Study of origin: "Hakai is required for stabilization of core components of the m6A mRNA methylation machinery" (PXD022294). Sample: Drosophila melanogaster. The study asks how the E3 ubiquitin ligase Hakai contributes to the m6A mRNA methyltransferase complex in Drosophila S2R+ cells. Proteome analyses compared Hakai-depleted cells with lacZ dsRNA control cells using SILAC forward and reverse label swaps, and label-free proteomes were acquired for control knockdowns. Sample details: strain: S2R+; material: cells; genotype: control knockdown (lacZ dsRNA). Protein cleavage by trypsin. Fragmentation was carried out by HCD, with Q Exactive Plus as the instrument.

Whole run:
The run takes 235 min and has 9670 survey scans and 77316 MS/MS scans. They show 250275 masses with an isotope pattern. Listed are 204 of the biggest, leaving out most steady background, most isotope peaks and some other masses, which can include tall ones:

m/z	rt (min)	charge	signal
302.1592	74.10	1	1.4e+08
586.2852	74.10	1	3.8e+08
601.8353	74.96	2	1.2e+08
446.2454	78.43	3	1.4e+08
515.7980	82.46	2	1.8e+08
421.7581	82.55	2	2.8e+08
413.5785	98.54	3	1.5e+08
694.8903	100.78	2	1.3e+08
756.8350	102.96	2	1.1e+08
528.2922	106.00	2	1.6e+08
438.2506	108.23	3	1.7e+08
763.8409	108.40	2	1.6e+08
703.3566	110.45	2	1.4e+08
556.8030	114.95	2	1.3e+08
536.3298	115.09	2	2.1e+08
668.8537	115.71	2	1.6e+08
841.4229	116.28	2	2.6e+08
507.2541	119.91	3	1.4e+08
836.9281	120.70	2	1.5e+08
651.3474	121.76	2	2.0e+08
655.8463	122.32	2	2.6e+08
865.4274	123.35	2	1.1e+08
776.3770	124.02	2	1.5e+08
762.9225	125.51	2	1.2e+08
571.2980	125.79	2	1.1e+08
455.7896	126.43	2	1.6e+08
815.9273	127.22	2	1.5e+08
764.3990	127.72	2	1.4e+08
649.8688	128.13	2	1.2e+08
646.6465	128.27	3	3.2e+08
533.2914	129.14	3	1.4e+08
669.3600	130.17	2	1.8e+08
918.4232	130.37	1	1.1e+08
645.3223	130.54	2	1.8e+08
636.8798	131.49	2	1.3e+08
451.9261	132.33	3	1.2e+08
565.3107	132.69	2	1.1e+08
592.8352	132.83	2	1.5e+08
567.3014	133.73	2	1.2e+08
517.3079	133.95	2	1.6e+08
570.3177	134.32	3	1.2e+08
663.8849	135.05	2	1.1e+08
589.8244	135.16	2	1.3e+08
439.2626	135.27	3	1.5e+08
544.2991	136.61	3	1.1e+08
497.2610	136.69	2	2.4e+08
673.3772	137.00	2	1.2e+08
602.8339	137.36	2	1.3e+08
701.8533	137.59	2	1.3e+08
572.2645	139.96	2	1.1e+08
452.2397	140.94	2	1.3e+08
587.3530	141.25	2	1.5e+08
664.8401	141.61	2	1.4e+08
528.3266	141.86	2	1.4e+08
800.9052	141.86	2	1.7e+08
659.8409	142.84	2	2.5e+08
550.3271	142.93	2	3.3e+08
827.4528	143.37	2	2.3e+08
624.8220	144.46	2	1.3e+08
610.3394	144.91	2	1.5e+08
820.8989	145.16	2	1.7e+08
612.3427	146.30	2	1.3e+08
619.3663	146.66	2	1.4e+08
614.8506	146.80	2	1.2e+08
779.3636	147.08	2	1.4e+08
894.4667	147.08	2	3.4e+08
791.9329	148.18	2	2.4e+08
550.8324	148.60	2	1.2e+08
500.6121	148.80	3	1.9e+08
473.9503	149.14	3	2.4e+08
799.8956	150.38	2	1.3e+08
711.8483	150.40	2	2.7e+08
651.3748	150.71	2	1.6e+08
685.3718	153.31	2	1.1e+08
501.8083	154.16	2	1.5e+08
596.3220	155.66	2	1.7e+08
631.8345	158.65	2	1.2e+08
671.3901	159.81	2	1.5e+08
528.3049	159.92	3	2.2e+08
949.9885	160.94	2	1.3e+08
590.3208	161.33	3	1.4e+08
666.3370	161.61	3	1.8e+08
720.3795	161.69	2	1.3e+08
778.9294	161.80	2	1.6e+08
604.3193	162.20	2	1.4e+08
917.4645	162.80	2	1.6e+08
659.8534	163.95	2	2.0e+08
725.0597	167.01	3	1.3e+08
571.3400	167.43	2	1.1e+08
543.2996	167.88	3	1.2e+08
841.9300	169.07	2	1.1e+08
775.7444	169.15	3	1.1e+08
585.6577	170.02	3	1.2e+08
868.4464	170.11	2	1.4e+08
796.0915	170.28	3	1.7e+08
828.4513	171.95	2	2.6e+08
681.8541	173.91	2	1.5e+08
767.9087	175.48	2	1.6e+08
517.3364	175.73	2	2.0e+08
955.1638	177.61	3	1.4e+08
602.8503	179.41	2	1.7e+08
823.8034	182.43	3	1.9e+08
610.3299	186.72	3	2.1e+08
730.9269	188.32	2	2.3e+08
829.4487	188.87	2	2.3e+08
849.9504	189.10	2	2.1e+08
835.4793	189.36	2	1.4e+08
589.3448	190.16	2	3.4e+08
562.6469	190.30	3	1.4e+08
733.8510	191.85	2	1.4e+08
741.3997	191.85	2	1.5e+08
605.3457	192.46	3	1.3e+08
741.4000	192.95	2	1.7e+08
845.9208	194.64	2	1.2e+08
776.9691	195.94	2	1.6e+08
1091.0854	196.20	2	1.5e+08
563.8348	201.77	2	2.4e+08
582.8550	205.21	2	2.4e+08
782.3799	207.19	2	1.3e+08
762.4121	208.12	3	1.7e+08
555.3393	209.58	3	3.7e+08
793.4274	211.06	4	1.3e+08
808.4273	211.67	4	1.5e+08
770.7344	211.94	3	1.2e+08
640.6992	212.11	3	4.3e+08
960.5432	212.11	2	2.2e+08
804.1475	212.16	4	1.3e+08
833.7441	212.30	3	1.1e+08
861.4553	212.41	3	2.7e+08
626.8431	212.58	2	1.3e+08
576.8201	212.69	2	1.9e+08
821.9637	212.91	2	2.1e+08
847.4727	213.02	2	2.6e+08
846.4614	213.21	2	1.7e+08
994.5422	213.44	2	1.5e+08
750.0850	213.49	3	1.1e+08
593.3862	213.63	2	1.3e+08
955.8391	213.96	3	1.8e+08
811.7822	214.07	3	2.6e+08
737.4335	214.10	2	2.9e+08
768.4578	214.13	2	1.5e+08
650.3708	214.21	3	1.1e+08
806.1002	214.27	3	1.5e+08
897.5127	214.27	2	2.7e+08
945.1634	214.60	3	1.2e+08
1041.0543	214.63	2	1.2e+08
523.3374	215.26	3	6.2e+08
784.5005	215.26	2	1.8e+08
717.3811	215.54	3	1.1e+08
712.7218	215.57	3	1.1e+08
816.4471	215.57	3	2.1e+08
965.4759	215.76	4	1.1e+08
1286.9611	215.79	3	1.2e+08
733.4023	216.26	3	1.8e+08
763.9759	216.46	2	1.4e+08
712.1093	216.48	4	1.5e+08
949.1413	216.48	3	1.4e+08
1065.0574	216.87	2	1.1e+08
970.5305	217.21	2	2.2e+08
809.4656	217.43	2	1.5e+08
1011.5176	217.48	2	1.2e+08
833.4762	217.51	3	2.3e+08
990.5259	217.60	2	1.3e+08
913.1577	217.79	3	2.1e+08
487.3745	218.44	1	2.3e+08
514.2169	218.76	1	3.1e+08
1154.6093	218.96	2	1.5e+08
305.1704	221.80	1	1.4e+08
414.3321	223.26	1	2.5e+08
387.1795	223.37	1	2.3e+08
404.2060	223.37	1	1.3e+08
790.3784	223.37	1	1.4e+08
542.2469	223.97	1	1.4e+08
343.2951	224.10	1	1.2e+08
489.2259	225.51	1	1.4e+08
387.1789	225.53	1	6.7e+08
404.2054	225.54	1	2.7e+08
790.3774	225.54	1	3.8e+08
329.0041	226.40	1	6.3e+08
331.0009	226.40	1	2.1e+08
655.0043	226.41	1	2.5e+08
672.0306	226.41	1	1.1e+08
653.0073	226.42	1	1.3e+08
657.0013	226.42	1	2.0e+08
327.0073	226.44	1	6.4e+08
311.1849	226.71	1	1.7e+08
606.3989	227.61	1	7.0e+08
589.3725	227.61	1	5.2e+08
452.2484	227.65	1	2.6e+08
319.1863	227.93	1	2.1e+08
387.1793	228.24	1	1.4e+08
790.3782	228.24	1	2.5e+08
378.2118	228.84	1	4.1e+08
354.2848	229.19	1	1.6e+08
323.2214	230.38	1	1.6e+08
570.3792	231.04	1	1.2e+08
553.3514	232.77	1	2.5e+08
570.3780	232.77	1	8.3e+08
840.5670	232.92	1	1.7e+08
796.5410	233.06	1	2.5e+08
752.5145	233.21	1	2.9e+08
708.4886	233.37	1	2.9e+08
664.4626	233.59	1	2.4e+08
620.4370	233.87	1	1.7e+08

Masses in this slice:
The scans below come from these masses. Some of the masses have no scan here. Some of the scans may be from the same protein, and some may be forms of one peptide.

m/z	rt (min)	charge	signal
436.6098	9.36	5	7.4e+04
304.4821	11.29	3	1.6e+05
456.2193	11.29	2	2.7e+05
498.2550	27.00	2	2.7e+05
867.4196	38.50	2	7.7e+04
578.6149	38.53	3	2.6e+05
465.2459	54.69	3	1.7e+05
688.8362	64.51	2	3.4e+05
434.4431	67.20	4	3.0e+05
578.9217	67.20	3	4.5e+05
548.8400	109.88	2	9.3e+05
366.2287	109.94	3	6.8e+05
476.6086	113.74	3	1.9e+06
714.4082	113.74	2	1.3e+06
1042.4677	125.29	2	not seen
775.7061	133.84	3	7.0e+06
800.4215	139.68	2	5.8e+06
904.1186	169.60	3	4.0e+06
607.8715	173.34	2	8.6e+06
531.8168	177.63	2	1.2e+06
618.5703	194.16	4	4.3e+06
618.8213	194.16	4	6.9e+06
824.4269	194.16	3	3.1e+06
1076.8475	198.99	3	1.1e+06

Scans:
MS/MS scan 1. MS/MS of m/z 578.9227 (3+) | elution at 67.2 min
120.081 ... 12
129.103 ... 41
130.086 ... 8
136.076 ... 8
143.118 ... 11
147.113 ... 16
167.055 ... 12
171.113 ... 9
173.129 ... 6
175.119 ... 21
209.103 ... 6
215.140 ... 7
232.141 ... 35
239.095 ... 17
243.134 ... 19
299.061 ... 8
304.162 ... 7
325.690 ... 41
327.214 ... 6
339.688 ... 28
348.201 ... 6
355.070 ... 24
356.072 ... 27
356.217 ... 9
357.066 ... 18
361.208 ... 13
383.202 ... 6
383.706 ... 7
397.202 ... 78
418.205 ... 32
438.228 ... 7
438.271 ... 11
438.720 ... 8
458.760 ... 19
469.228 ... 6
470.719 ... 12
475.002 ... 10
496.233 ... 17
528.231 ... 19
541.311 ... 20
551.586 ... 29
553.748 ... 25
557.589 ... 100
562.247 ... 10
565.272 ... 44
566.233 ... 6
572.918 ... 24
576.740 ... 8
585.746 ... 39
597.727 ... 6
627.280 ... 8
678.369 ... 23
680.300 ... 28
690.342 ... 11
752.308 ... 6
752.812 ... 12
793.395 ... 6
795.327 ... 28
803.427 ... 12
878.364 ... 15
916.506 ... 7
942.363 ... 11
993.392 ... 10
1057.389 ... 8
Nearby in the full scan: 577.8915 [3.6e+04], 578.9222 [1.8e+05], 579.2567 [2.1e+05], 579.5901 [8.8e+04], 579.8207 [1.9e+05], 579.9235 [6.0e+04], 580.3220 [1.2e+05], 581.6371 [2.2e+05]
Best match: GLRVDHDM(+15.99)DDFGEGR [99%]
From: LD23187p (Dmel\CG6686, Q95TU2)
Explained peaks:
  120.08 imm(F)
  143.12 a2
  171.11 b2
  175.12 y1
  232.14 y2
  327.21 b3
  339.69 b6(2+)
  397.20 b7(2+)
  418.21 y4
  470.72 b8(2+)
  528.23 b9(2+)
  541.31 b5
  557.59 parent-CH4SO(3+)
  565.27 y5
  572.92 parent-H2O(3+)
  576.74 b10-H2O(2+)
  585.75 b10(2+)
  597.73 y10(2+)
  678.37 b6
  680.30 y6
  752.31 b13(2+)
  793.40 b7
  795.33 y7
  878.36 y8-CH4SO
  942.36 y8
  993.39 y9-CH4SO
  1057.39 y9

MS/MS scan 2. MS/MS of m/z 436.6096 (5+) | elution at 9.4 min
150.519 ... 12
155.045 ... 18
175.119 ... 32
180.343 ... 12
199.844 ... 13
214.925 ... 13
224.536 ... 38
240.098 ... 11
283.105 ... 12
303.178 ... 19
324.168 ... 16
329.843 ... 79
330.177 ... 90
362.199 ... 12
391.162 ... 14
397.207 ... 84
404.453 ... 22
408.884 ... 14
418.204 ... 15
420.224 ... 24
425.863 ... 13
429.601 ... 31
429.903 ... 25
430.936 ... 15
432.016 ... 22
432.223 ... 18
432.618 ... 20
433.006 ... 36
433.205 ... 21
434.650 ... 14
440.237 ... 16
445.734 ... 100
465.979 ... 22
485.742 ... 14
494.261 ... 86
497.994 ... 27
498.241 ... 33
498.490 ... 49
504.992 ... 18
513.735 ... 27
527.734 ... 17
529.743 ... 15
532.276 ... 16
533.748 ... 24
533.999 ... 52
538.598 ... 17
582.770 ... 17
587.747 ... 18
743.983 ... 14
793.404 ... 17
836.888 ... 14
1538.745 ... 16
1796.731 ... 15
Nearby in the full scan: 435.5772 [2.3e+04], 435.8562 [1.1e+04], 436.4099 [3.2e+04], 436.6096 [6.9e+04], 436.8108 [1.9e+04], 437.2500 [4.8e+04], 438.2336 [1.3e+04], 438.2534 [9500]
Best match: GNQQHHQSHHPPPQQHQR selected as M+1 [90%]
From: PHD finger protein rhinoceros (rno, Q7YZH1)
Explained peaks:
  155.05 b2-NH3
  175.12 y1
  283.11 b3-NH3
  303.18 y2
  329.84 y8(3+)
  330.18 y8(3+) iso1
  397.21 y6(2+)
  420.22 internal PPPQ
  433.01 parent-NH3(5+)
  433.21 parent-NH3(5+) iso1
  440.24 y3
  445.73 y7(2+)
  485.74 y8-NH3(2+)
  494.26 y8(2+)
  527.73 b9(2+)
  538.60 y13(3+)
  587.75 b10-NH3(2+)
  793.40 y6

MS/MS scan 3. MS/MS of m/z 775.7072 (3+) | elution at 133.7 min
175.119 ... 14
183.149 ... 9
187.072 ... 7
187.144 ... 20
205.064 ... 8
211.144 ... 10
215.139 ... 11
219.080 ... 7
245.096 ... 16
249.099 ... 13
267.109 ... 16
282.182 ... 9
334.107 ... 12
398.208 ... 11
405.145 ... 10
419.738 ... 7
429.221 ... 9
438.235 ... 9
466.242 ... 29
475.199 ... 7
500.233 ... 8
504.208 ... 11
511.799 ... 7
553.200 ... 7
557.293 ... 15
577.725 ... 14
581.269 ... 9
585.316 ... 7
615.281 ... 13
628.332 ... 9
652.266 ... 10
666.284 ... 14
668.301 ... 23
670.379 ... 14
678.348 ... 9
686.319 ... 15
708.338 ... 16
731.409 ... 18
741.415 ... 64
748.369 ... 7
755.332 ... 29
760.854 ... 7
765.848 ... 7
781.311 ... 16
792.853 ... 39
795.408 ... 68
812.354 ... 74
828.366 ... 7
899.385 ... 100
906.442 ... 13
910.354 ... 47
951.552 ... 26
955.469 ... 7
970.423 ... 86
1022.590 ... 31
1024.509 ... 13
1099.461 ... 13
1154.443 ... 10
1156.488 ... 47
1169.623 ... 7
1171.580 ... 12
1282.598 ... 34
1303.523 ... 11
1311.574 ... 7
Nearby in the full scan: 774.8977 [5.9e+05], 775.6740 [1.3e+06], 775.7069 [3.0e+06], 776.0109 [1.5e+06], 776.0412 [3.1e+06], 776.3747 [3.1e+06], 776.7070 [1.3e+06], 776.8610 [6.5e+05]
Best match: LKAEDLAPLAM(+15.99)GEASGSSDFGSR [99%]
From: LD23187p (Dmel\CG6686, Q95TU2)
Explained peaks:
  175.12 y1
  183.15 internal PL-CO
  187.07 internal GE
  205.06 internal M(+15.99)G
  211.14 internal PL
  219.08 internal AM(+15.99)
  282.18 internal LAP
  334.11 internal M(+15.99)GE
  405.15 internal AM(+15.99)GE
  419.74 b8(2+)
  466.24 y4
  511.80 b10(2+)
  557.29 b5
  581.27 y5
  585.32 b11(2+)
  615.28 internal PLAM(+15.99)GE
  652.27 y13(2+)
  668.30 y6
  670.38 b6
  678.35 b13(2+)
  741.42 b7
  755.33 y7
  760.85 y16-CH4SO(2+)
  792.85 y16(2+)
  812.35 y8
  828.37 y17(2+)
  899.39 y9
  951.55 b9
  970.42 y10
  1022.59 b10
  1099.46 y11
  1156.49 y12
  1169.62 b11
  1303.52 y13

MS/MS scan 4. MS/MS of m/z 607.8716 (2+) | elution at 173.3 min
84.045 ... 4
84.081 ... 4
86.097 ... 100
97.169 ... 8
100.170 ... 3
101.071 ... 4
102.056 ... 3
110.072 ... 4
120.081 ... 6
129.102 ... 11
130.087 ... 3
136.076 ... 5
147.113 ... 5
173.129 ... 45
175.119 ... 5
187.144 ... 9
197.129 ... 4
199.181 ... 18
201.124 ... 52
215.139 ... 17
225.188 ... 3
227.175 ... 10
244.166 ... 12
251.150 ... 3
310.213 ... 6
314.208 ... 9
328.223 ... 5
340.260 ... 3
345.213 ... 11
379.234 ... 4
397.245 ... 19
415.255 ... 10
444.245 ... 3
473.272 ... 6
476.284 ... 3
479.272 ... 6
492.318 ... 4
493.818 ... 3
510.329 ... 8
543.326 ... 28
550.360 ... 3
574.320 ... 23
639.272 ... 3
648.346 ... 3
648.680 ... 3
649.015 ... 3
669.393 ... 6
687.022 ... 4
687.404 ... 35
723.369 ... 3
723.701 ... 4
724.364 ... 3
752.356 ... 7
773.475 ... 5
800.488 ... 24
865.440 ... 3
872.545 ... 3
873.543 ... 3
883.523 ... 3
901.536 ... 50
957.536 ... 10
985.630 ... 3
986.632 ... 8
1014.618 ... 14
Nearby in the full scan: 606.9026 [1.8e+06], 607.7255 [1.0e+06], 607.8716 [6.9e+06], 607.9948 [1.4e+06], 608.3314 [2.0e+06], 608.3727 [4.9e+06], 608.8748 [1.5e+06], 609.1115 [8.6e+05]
Best match: SLITILTQTPK [99%]
From: FLICE-associated huge protein, isoform A (FLASH, Q7K0L8)
Explained peaks:
  84.05 imm(Q-NH3)
  84.08 imm(K-NH3)
  86.10 imm(L/I)
  101.07 imm(Q)
  129.10 y1-H2O
  130.09 y1-NH3
  147.11 y1
  173.13 a2
  187.14 internal IT-CO
  197.13 internal IT-H2O
  199.18 internal LI-CO
  201.12 b2
  215.14 internal IT
  227.18 internal LI
  244.17 y2
  310.21 internal LIT-H2O
  314.21 b3
  328.22 internal LIT
  345.21 y3
  397.25 b4-H2O
  415.26 b4
  444.25 internal LTQT
  473.27 y4
  510.33 b5-H2O
  574.32 y5
  669.39 y6-H2O
  687.40 y6
  800.49 y7
  883.52 y8-H2O
  901.54 y8
  1014.62 y9
Looks chimeric with: HLGSDELLPGDLVSITR (3+, m/z 608.00): y1 175.12, b2 251.15, y4 476.28, b6 639.27, b7 752.36, b8 865.44, y9 957.54

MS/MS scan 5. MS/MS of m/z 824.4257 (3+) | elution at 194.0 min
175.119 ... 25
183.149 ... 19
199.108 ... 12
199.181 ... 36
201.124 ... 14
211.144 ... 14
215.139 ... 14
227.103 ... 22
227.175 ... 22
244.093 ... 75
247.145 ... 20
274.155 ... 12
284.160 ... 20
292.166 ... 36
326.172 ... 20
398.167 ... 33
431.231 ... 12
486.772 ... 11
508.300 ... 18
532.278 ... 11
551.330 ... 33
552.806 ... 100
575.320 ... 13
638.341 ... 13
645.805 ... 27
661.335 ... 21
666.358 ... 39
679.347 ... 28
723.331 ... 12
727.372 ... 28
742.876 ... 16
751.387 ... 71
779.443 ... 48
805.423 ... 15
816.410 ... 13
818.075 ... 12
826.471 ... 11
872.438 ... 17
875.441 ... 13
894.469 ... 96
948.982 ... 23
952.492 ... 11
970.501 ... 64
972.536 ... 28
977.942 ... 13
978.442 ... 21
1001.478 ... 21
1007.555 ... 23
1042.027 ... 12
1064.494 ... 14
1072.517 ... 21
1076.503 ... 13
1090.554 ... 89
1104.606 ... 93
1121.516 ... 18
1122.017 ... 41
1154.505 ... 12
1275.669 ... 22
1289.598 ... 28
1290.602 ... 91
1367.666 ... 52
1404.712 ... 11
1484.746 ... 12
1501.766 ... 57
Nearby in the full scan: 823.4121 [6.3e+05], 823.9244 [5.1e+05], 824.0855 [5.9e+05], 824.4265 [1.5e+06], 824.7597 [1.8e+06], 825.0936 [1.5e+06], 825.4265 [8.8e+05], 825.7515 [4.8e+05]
Best match: KYPSVFTFPEGNPLDIDTFRK [99%]
From: GDP-fucose transporter, Golgi (Gfr, Q9VHT4)
Explained peaks:
  183.15 internal PL-CO
  199.11 internal PE-CO
  211.14 internal PL
  227.10 internal PE
  247.15 internal VF
  274.16 b2-H2O
  284.16 internal PSV
  292.17 b2
  326.17 internal PLD
  398.17 internal PEGN
  431.23 internal PSVF
  532.28 internal PSVFT
  551.33 y4
  552.81 y9(2+)
  575.32 b5
  638.34 y11(2+)
  666.36 y5
  679.35 internal PSVFTF
  727.37 y19(3+)
  742.88 y13-NH3(2+)
  751.39 y13(2+)
  779.44 y6
  805.42 b7-H2O
  816.41 y14-NH3(2+)
  875.44 y15(2+)
  894.47 y7
  948.98 y16(2+)
  952.49 b8-H2O
  970.50 b8
  1007.56 y8
  1042.03 y18(2+)
  1090.55 y19(2+)
  1104.61 y9
  1275.67 y11
  1367.67 b12
  1404.71 y12
  1484.75 y13-NH3
  1501.77 y13

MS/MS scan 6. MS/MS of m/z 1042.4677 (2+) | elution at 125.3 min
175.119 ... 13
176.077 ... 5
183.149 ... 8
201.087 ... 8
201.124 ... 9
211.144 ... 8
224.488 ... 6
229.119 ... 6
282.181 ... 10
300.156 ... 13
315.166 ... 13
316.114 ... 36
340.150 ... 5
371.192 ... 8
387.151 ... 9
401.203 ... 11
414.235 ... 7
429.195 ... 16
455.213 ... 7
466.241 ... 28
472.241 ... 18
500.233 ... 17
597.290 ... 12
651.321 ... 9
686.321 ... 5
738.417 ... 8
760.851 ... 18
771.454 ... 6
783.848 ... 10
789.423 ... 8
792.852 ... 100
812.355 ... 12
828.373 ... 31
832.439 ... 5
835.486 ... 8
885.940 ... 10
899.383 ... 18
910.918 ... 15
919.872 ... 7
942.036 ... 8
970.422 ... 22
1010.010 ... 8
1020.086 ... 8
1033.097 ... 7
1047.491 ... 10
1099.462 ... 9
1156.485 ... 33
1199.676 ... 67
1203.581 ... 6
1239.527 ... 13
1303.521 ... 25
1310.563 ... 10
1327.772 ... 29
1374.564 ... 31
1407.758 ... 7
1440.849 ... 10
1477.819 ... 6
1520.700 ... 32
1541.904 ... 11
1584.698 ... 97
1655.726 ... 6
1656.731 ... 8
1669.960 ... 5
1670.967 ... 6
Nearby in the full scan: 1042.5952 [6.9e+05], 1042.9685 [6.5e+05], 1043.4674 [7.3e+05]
Compared with scan 3, this peptide measures about 241.18 Da lighter. Recurring here: scan 3's y8, y9, y10, y11, y12, y13, y16(2+) and y17(2+). Moved by the same mass: that scan's b5 to 316.11 (b3 here), b6 to 429.20 (b4 here), b7 to 500.23 (b5 here).
Best match: AEDLAPLAM(+15.99)GEASGSSDFGSR [99%]
From: LD23187p (Dmel\CG6686, Q95TU2)
Explained peaks:
  175.12 y1
  183.15 internal PL-CO
  201.09 b2
  201.12 internal DL-CO
  211.14 internal PL
  229.12 internal DL
  282.18 internal LAP
  300.16 internal DLA
  316.11 b3
  401.20 a4
  429.20 b4
  466.24 y4
  472.24 a5
  500.23 b5
  597.29 b6
  760.85 y16-CH4SO(2+)
  783.85 y16-H2O(2+)
  792.85 y16(2+)
  812.36 y8
  828.37 y17(2+)
  899.38 y9
  970.42 y10
  1099.46 y11
  1156.49 y12
  1239.53 y13-CH4SO
  1303.52 y13
  1310.56 y14-CH4SO
  1374.56 y14
  1520.70 y16-CH4SO
  1584.70 y16
  1655.73 y17
  1656.73 y17 iso1

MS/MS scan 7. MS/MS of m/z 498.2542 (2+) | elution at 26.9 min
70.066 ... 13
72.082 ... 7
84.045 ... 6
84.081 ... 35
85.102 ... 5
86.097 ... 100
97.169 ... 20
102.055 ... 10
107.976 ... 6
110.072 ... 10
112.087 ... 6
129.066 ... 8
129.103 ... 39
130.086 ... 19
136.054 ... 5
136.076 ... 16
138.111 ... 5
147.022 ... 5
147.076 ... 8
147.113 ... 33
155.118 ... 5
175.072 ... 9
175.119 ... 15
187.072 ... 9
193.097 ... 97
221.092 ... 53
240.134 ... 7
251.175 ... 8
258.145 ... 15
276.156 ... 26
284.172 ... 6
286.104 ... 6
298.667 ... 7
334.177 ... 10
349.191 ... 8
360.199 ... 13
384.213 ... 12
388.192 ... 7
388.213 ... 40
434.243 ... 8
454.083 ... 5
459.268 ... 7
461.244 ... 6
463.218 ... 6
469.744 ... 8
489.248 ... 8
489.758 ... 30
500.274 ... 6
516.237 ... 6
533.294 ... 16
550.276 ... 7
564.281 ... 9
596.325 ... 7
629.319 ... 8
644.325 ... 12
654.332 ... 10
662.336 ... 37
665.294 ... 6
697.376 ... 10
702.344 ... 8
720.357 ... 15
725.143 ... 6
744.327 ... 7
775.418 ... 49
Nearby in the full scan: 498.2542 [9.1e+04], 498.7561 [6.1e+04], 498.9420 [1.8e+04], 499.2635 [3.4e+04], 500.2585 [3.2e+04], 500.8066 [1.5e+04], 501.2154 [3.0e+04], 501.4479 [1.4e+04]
Best match: GYLEKEEK [99%]
From: LD23187p (Dmel\CG6686, Q95TU2)
Explained peaks:
  84.05 imm(E-H2O)
  84.08 imm(K-NH3)
  86.10 imm(L/I)
  102.06 imm(E)
  129.10 y1-H2O
  130.09 y1-NH3
  136.08 imm(Y)
  147.11 y1
  193.10 a2
  221.09 b2
  258.15 y2-H2O
  276.16 y2
  334.18 b3
  388.21 y6(2+)
  463.22 b4
  469.74 y7(2+)
  489.25 parent-H2O(2+)
  500.27 internal LEKE
  533.29 y4
  644.33 y5-H2O
  662.34 y5
  702.34 b6-H2O
  720.36 b6
  775.42 y6

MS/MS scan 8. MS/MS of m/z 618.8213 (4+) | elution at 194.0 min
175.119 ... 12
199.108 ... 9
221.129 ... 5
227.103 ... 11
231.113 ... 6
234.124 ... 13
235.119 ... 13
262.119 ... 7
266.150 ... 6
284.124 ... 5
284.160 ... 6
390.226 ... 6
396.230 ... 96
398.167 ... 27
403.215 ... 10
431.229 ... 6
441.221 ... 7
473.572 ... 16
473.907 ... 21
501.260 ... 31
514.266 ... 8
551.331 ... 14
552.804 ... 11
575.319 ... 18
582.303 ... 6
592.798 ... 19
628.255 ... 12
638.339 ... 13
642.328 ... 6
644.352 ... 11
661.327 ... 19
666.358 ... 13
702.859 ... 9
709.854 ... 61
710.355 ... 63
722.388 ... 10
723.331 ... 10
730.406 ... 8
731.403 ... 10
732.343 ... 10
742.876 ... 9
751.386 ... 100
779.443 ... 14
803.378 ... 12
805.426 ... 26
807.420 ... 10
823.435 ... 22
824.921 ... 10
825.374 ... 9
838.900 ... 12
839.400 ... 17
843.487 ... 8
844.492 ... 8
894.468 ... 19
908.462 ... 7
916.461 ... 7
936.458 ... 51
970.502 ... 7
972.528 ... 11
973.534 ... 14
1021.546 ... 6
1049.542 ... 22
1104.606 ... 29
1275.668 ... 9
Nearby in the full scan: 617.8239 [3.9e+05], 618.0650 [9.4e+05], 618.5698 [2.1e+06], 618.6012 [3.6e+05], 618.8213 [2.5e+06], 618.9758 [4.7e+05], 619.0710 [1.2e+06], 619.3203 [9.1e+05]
Best match: KYPSVFTFPEGNPLDIDTFRK selected as M+1 [99%]
From: GDP-fucose transporter, Golgi (Gfr, Q9VHT4)
Explained peaks:
  266.15 internal PSV-H2O
  284.12 internal PEG
  284.16 internal PSV
  390.23 y6(2+)
  398.17 internal PEGN
  403.22 b7-H2O(2+)
  431.23 internal PSVF
  501.26 y13(3+)
  551.33 y4
  552.80 y9(2+)
  575.32 b5
  638.34 y11(2+)
  666.36 y5
  702.86 y12(2+)
  722.39 b6
  742.88 y13-NH3(2+)
  751.39 y13(2+)
  779.44 y6
  805.43 b7-H2O
  823.44 b7
  824.92 y14(2+)
  894.47 y7
  970.50 b8
  1049.54 b9-H2O
  1104.61 y9
  1275.67 y11

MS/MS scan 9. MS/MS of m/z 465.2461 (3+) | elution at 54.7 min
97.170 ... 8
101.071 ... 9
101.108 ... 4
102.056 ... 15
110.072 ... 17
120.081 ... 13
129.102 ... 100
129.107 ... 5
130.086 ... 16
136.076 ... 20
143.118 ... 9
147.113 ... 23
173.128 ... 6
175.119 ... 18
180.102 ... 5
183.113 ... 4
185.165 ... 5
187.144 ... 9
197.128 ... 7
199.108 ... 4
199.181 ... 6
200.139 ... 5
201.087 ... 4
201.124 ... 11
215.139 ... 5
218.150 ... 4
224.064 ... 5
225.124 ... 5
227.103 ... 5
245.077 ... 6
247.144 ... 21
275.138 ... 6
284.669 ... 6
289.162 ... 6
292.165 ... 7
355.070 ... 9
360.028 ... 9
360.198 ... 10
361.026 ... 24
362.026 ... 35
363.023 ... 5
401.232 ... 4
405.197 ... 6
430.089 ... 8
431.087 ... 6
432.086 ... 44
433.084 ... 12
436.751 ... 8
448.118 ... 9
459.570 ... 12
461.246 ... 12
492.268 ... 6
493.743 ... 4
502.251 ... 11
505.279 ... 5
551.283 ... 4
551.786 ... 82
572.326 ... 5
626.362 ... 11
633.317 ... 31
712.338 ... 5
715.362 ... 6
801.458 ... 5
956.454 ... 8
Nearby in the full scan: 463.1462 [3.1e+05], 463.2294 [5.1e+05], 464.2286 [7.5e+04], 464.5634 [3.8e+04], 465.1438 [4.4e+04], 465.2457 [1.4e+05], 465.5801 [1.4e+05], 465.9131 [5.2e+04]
Best match: KYPETNRNPFK [90%]
From: FLICE-associated huge protein, isoform A (FLASH, Q7K0L8)
Explained peaks:
  101.11 a1
  102.06 imm(E)
  120.08 imm(F)
  129.10 y1-H2O
  130.09 y1-NH3
  136.08 imm(Y)
  147.11 y1
  275.14 b2-NH3
  292.17 b2
  459.57 parent-NH3(3+)
  493.74 b8-NH3(2+)
  502.25 b8(2+)
  505.28 y4
  551.79 y9(2+)
  633.32 y10(2+)
  712.34 internal PETNRN

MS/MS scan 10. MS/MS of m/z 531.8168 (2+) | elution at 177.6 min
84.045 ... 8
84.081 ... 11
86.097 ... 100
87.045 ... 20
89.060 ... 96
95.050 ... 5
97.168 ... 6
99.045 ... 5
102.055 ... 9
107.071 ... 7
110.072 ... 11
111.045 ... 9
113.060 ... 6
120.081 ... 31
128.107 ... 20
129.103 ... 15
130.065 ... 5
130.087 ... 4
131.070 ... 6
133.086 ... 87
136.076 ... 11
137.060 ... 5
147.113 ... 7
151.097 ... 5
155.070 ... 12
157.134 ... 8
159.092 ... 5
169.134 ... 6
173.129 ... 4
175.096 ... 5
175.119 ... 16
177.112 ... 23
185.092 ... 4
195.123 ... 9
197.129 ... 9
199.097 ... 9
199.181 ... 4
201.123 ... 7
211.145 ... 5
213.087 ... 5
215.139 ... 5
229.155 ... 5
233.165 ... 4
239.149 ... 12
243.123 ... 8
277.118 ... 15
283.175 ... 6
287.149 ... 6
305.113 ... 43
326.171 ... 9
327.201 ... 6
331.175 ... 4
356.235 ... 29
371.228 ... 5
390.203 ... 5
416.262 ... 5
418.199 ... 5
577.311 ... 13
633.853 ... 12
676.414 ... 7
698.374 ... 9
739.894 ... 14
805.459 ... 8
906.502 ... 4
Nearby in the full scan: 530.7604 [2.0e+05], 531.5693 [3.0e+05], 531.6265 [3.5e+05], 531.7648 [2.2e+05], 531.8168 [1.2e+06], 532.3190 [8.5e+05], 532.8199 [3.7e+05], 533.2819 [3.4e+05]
Best match: not identified

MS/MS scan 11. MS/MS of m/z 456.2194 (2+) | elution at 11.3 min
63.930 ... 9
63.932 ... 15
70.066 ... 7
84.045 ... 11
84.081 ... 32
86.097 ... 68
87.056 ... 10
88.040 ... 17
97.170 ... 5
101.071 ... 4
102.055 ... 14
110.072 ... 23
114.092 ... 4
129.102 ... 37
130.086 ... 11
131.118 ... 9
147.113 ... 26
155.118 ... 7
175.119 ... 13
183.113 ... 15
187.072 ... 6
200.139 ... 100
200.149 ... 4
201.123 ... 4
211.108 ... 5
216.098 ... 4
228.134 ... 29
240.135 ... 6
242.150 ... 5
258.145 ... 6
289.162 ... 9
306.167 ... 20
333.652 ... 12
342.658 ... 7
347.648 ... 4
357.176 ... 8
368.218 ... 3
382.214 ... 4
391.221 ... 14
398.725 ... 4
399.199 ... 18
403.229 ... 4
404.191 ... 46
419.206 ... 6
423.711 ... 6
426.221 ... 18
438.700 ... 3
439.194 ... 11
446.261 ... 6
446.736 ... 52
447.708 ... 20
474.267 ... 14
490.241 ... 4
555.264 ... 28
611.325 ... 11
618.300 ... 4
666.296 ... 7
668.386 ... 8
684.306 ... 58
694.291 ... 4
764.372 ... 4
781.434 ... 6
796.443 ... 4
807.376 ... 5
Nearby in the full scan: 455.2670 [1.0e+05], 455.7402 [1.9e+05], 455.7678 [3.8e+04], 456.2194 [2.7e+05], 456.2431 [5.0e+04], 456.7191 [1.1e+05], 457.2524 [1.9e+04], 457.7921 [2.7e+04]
Best match: NLEEHNR [99%]
From: GDP-fucose transporter, Golgi (Gfr, Q9VHT4)
Explained peaks:
  84.05 imm(E-H2O)
  86.10 imm(L/I)
  87.06 a1
  102.06 imm(E)
  110.07 imm(H)
  175.12 y1
  200.14 a2
  211.11 b2-NH3
  228.13 b2
  289.16 y2
  333.65 y5-H2O(2+)
  342.66 y5(2+)
  357.18 b3
  399.20 y6(2+)
  426.22 y3
  447.71 parent-NH3(2+)
  555.26 y4
  666.30 y5-H2O
  684.31 y5

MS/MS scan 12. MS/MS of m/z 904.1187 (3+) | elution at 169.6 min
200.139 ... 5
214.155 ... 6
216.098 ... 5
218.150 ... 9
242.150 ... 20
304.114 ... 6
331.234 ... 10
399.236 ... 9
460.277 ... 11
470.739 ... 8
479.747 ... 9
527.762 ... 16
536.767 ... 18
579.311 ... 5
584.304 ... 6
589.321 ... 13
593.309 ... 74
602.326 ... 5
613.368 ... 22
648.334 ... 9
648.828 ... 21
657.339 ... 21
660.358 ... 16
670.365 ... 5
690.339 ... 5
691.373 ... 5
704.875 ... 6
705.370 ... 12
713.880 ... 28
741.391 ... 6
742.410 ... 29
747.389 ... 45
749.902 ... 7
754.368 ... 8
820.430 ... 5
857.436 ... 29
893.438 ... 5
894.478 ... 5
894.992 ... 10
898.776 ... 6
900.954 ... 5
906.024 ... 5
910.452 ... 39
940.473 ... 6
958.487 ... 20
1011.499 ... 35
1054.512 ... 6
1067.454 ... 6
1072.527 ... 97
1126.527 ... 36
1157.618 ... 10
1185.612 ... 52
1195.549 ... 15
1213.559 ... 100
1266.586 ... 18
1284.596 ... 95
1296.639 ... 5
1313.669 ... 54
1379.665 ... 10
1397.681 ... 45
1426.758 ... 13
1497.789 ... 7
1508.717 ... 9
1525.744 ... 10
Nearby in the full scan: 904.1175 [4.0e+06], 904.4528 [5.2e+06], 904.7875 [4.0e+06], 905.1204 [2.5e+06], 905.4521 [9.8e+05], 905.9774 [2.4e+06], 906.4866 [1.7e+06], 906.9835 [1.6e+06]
Best match: RLETLEDTNLQLASDTYSAEELAK [99%]
From: LD23187p (Dmel\CG6686, Q95TU2)
Explained peaks:
  200.14 y2-H2O
  214.16 internal LQ-CO
  216.10 internal TN
  218.15 y2
  242.15 internal LQ
  304.11 internal SDT
  331.23 y3
  399.24 b3
  460.28 y4
  470.74 b8-H2O(2+)
  479.75 b8(2+)
  527.76 b9-H2O(2+)
  536.77 b9(2+)
  584.30 b10-H2O(2+)
  589.32 y5
  593.31 b10(2+)
  613.37 b5
  648.33 b11-H2O(2+)
  648.83 b11-NH3(2+)
  657.34 b11(2+)
  660.36 y6
  690.34 y13-H2O(2+)
  704.88 b12-H2O(2+)
  705.37 b12-NH3(2+)
  713.88 b12(2+)
  742.41 b6
  747.39 y7
  754.37 y14-H2O(2+)
  857.44 b7
  900.95 b16(2+)
  910.45 y8
  940.47 b8-H2O
  958.49 b8
  1011.50 y9
  1054.51 b9-H2O
  1072.53 b9
  1126.53 y10
  1157.62 a10
  1185.61 b10
  1195.55 y11-H2O
  1213.56 y11
  1266.59 y12-H2O
  1284.60 y12
  1296.64 b11-NH3
  1313.67 b11
  1379.67 y13-H2O
  1397.68 y13
  1426.76 b12
  1497.79 b13
  1508.72 y14-NH3
  1525.74 y14

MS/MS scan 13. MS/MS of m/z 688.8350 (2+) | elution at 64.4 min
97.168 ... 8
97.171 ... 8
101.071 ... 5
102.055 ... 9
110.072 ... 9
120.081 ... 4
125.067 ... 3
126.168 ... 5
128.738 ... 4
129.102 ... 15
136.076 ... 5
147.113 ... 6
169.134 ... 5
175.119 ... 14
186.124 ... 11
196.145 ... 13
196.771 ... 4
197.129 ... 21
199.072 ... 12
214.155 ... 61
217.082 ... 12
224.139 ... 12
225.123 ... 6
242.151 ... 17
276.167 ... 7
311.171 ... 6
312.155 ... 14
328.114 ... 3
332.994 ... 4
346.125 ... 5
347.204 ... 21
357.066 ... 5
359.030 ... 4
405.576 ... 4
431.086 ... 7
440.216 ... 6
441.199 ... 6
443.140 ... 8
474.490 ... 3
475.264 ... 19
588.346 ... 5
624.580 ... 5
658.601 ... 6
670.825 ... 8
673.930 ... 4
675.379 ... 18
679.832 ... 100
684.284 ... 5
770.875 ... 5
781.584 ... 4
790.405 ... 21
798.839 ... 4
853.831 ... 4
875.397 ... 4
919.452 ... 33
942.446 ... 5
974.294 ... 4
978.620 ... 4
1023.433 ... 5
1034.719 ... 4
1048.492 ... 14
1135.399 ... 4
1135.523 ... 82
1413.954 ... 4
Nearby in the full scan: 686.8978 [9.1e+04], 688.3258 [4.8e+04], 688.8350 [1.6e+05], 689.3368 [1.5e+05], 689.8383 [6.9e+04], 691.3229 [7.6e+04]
Best match: QISEEDSIQATR [99%]
From: PHD finger protein rhinoceros (rno, Q7YZH1)
Explained peaks:
  101.07 a1
  102.06 imm(E)
  175.12 y1
  199.07 internal SE-H2O
  214.16 a2
  217.08 internal SE
  224.14 b2-H2O
  225.12 b2-NH3
  242.15 b2
  276.17 y2
  311.17 b3-H2O
  312.16 b3-NH3
  328.11 internal SEE-H2O
  346.13 internal SEE
  347.20 y3
  440.22 b4-H2O
  441.20 b4-NH3
  475.26 y4
  588.35 y5
  675.38 y6
  679.83 parent-H2O(2+)
  684.28 b6-H2O
  790.41 y7
  919.45 y8
  1048.49 y9
  1135.52 y10

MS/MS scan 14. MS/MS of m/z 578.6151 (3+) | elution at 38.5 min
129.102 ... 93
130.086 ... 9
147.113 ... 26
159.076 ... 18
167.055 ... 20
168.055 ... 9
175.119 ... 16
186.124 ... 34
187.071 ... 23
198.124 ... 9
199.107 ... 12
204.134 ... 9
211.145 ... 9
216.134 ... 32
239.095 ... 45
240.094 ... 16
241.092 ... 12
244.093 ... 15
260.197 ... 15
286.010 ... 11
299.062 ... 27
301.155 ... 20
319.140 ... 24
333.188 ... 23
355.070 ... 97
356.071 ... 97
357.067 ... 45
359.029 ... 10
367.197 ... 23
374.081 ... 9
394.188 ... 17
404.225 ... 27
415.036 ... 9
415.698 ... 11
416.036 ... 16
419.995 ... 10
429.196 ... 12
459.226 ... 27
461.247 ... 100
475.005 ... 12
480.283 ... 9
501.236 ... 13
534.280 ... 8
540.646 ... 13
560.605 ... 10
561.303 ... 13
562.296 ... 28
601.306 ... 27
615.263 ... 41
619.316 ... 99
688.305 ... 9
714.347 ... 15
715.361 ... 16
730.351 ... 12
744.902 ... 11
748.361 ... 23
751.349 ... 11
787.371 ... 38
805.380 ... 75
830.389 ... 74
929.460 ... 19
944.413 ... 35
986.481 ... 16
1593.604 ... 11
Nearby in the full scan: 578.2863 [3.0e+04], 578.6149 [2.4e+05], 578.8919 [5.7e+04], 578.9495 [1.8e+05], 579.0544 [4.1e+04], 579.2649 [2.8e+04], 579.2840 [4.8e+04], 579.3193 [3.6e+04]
Best match: SKPTTEADVGEGTGASAR [99%]
From: PHD finger protein rhinoceros (rno, Q7YZH1)
Explained peaks:
  159.08 internal GT
  175.12 y1
  187.07 internal AD
  198.12 b2-H2O
  199.11 b2-NH3
  216.13 b2
  244.09 internal GEG
  301.16 y7-H2O(2+)
  333.19 y3
  394.19 y9-H2O(2+)
  404.23 y4
  415.70 b8(2+)
  429.20 internal PTTE
  461.25 y5
  501.24 y11-H2O(2+)
  562.30 y6
  601.31 y7-H2O
  615.26 internal PTTEAD
  619.32 y7
  715.36 b7
  730.35 y8-H2O
  748.36 y8
  751.35 y16-NH3(2+)
  787.37 y9-H2O
  805.38 y9
  830.39 b8
  929.46 b9
  986.48 b10

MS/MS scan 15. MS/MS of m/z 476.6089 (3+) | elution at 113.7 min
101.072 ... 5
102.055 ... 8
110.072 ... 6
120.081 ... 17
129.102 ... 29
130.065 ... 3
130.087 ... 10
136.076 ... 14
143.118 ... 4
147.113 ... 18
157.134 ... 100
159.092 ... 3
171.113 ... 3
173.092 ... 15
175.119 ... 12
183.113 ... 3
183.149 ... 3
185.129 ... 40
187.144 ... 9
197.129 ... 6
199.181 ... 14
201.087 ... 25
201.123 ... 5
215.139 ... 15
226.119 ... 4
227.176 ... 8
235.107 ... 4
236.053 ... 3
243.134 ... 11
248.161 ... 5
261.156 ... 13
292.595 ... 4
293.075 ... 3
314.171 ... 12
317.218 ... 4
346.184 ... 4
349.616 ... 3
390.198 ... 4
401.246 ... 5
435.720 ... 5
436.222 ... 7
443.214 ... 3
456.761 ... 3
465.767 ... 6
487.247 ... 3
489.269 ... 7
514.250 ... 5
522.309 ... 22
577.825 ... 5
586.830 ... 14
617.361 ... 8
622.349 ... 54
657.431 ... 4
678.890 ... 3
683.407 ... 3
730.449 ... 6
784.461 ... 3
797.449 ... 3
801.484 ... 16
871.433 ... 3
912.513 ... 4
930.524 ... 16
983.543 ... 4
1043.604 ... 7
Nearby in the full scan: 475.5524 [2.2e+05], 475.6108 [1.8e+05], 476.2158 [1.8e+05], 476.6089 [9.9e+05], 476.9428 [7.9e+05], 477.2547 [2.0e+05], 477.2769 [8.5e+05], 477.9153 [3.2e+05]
Best match: ALAEIEALKVENK [99%]
From: FLICE-associated huge protein, isoform A (FLASH, Q7K0L8)
Explained peaks:
  102.06 imm(E)
  129.10 y1-H2O
  130.09 y1-NH3
  147.11 y1
  157.13 a2
  173.09 internal AE-CO
  185.13 b2
  201.09 internal AE
  215.14 internal EI-CO
  243.13 internal EI
  261.16 y2
  314.17 internal LAE
  390.20 y3
  401.25 y7(2+)
  443.21 internal AEIE
  456.76 y8-H2O(2+)
  465.77 y8(2+)
  489.27 y4
  522.31 y9(2+)
  577.83 y10-H2O(2+)
  586.83 y10(2+)
  617.36 y5
  622.35 y11(2+)
  678.89 y12(2+)
  730.45 y6
  784.46 y7-NH3
  801.48 y7
  912.51 y8-H2O
  930.52 y8
  1043.60 y9

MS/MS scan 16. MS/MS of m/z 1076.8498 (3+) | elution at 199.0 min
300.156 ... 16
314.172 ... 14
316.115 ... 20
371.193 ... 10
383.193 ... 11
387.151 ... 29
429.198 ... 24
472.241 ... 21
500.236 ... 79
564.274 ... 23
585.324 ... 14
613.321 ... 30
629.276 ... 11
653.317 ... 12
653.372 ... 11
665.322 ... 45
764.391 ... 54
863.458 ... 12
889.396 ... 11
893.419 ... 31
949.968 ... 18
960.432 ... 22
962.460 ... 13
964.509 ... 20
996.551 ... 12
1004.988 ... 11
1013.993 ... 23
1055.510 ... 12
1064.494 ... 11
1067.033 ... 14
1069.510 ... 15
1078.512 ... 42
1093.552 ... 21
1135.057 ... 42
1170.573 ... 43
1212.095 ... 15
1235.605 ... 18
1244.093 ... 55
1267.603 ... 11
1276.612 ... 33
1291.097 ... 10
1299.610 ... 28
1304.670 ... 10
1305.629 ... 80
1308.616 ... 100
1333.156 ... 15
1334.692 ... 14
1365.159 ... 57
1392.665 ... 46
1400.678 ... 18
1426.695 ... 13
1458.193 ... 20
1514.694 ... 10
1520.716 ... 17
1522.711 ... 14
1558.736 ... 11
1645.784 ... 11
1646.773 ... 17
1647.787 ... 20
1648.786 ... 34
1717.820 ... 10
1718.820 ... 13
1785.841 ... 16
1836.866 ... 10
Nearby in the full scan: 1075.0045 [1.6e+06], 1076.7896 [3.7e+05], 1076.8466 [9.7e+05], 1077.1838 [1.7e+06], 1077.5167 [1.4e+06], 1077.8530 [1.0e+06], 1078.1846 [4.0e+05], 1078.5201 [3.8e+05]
Best match: IAEDAIEM(+15.99)ALEQLHQQSPDETVVTSTSNR [99%]
From: FLICE-associated huge protein, isoform A (FLASH, Q7K0L8)
Explained peaks:
  300.16 internal DAI
  314.17 b3
  316.12 internal AED
  371.19 internal LEQ
  387.15 internal AEDA
  429.20 b4
  472.24 a5
  500.24 b5
  564.27 y5
  585.32 a6
  613.32 b6
  653.32 y12(2+)
  665.32 y6
  764.39 y7
  863.46 y8
  889.40 b8
  893.42 y16(2+)
  949.97 y17(2+)
  960.43 b9
  962.46 b17(2+)
  964.51 y9
  1004.99 y18-H2O(2+)
  1013.99 y18(2+)
  1055.51 b10-H2O
  1069.51 y19-H2O(2+)
  1078.51 y19(2+)
  1093.55 y10
  1135.06 y20(2+)
  1170.57 y21(2+)
  1212.10 y22-CH4SO(2+)
  1244.09 y22(2+)
  1276.61 y23-CH4SO(2+)
  1299.61 y23-H2O(2+)
  1305.63 y12
  1308.62 y23(2+)
  1333.16 y24-CH4SO(2+)
  1365.16 y24(2+)
  1392.67 y13
  1400.68 y25(2+)
  1458.19 y26(2+)
  1520.72 y14
  1522.71 y27(2+)
  1648.79 y15
  1785.84 y16
  1836.87 b16

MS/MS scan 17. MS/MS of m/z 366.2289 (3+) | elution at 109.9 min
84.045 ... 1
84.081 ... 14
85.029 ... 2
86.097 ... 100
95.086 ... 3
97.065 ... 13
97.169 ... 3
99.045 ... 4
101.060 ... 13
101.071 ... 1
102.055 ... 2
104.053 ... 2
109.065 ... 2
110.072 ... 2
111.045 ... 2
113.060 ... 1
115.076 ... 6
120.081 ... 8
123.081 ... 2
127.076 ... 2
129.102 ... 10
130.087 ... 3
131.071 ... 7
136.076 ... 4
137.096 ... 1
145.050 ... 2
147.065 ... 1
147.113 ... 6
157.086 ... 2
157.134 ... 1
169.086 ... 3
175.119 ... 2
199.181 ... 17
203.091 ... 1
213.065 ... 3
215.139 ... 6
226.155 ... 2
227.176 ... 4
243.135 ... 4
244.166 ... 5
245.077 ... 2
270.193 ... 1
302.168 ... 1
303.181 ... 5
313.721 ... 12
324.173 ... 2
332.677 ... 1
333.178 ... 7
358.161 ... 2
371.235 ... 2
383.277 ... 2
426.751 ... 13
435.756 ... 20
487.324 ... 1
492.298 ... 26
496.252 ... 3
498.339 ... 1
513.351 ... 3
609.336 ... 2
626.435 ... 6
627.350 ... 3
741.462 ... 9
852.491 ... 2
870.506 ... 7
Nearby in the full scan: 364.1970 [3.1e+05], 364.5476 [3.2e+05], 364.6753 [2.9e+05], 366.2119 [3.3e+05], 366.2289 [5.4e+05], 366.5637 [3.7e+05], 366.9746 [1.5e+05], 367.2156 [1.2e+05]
Best match: IIEDIRLPK [99%]
From: FLICE-associated huge protein, isoform A (FLASH, Q7K0L8)
Explained peaks:
  84.05 imm(E-H2O)
  84.08 imm(K-NH3)
  86.10 imm(L/I)
  102.06 imm(E)
  129.10 y1-H2O
  130.09 y1-NH3
  147.11 y1
  199.18 a2
  215.14 internal IE-CO
  226.16 y2-H2O
  227.18 b2
  243.14 internal IE
  244.17 y2
  245.08 internal ED
  270.19 internal IR
  313.72 y5(2+)
  358.16 internal IED
  371.24 y6(2+)
  383.28 internal IRL
  426.75 y7-H2O(2+)
  435.76 y7(2+)
  492.30 y8(2+)
  513.35 y4
  626.44 y5
  741.46 y6
  852.49 y7-H2O
  870.51 y7

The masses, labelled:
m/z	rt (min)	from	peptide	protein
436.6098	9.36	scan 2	GNQQHHQSHHPPPQQHQR selected as M+1	rno
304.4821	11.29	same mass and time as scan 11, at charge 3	NLEEHNR	Gfr
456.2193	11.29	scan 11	NLEEHNR	Gfr
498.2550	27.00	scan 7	GYLEKEEK	LD23187p (Q95TU2)
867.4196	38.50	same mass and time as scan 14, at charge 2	SKPTTEADVGEGTGASAR	rno
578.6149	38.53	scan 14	SKPTTEADVGEGTGASAR	rno
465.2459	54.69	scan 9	KYPETNRNPFK	FLASH
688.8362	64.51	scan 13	QISEEDSIQATR	rno
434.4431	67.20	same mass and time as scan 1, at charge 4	GLRVDHDM(+15.99)DDFGEGR	LD23187p (Q95TU2)
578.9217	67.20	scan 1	GLRVDHDM(+15.99)DDFGEGR	LD23187p (Q95TU2)
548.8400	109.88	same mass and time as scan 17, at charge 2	IIEDIRLPK	FLASH
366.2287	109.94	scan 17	IIEDIRLPK	FLASH
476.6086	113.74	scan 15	ALAEIEALKVENK	FLASH
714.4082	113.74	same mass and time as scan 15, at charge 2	ALAEIEALKVENK	FLASH
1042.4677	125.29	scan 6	AEDLAPLAM(+15.99)GEASGSSDFGSR	LD23187p (Q95TU2)
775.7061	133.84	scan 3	LKAEDLAPLAM(+15.99)GEASGSSDFGSR	LD23187p (Q95TU2)
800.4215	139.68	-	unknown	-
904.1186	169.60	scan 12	RLETLEDTNLQLASDTYSAEELAK	LD23187p (Q95TU2)
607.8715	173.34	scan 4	SLITILTQTPK	FLASH
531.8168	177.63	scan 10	unknown	-
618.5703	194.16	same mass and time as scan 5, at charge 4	KYPSVFTFPEGNPLDIDTFRK	Gfr
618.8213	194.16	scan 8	KYPSVFTFPEGNPLDIDTFRK selected as M+1	Gfr
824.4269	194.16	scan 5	KYPSVFTFPEGNPLDIDTFRK	Gfr
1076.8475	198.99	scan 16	IAEDAIEM(+15.99)ALEQLHQQSPDETVVTSTSNR	FLASH

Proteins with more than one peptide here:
- Scans 1, 3, 6, 7 and 12: 5 peptides of LD23187p (Dmel\CG6686, Q95TU2). These scans cover residues 442-456, 566-589, 604-626 and 813-820 of its 970 residues.
- Scans 2, 13 and 14: 3 peptides of PHD finger protein rhinoceros (rno, Q7YZH1). These scans cover residues 8-25, 962-979 and 1891-1902 of its 3241 residues.
- Scans 4, 9, 15, 16 and 17: 5 peptides of FLICE-associated huge protein, isoform A (FLASH, Q7K0L8). These scans cover residues 101-113, 189-199, 570-578, 686-714 and 721-731 of its 844 residues.
- Scans 5, 8 and 11: 2 peptides of GDP-fucose transporter, Golgi (Gfr, Q9VHT4). These scans cover residues 4-10 and 74-94 of its 337 residues.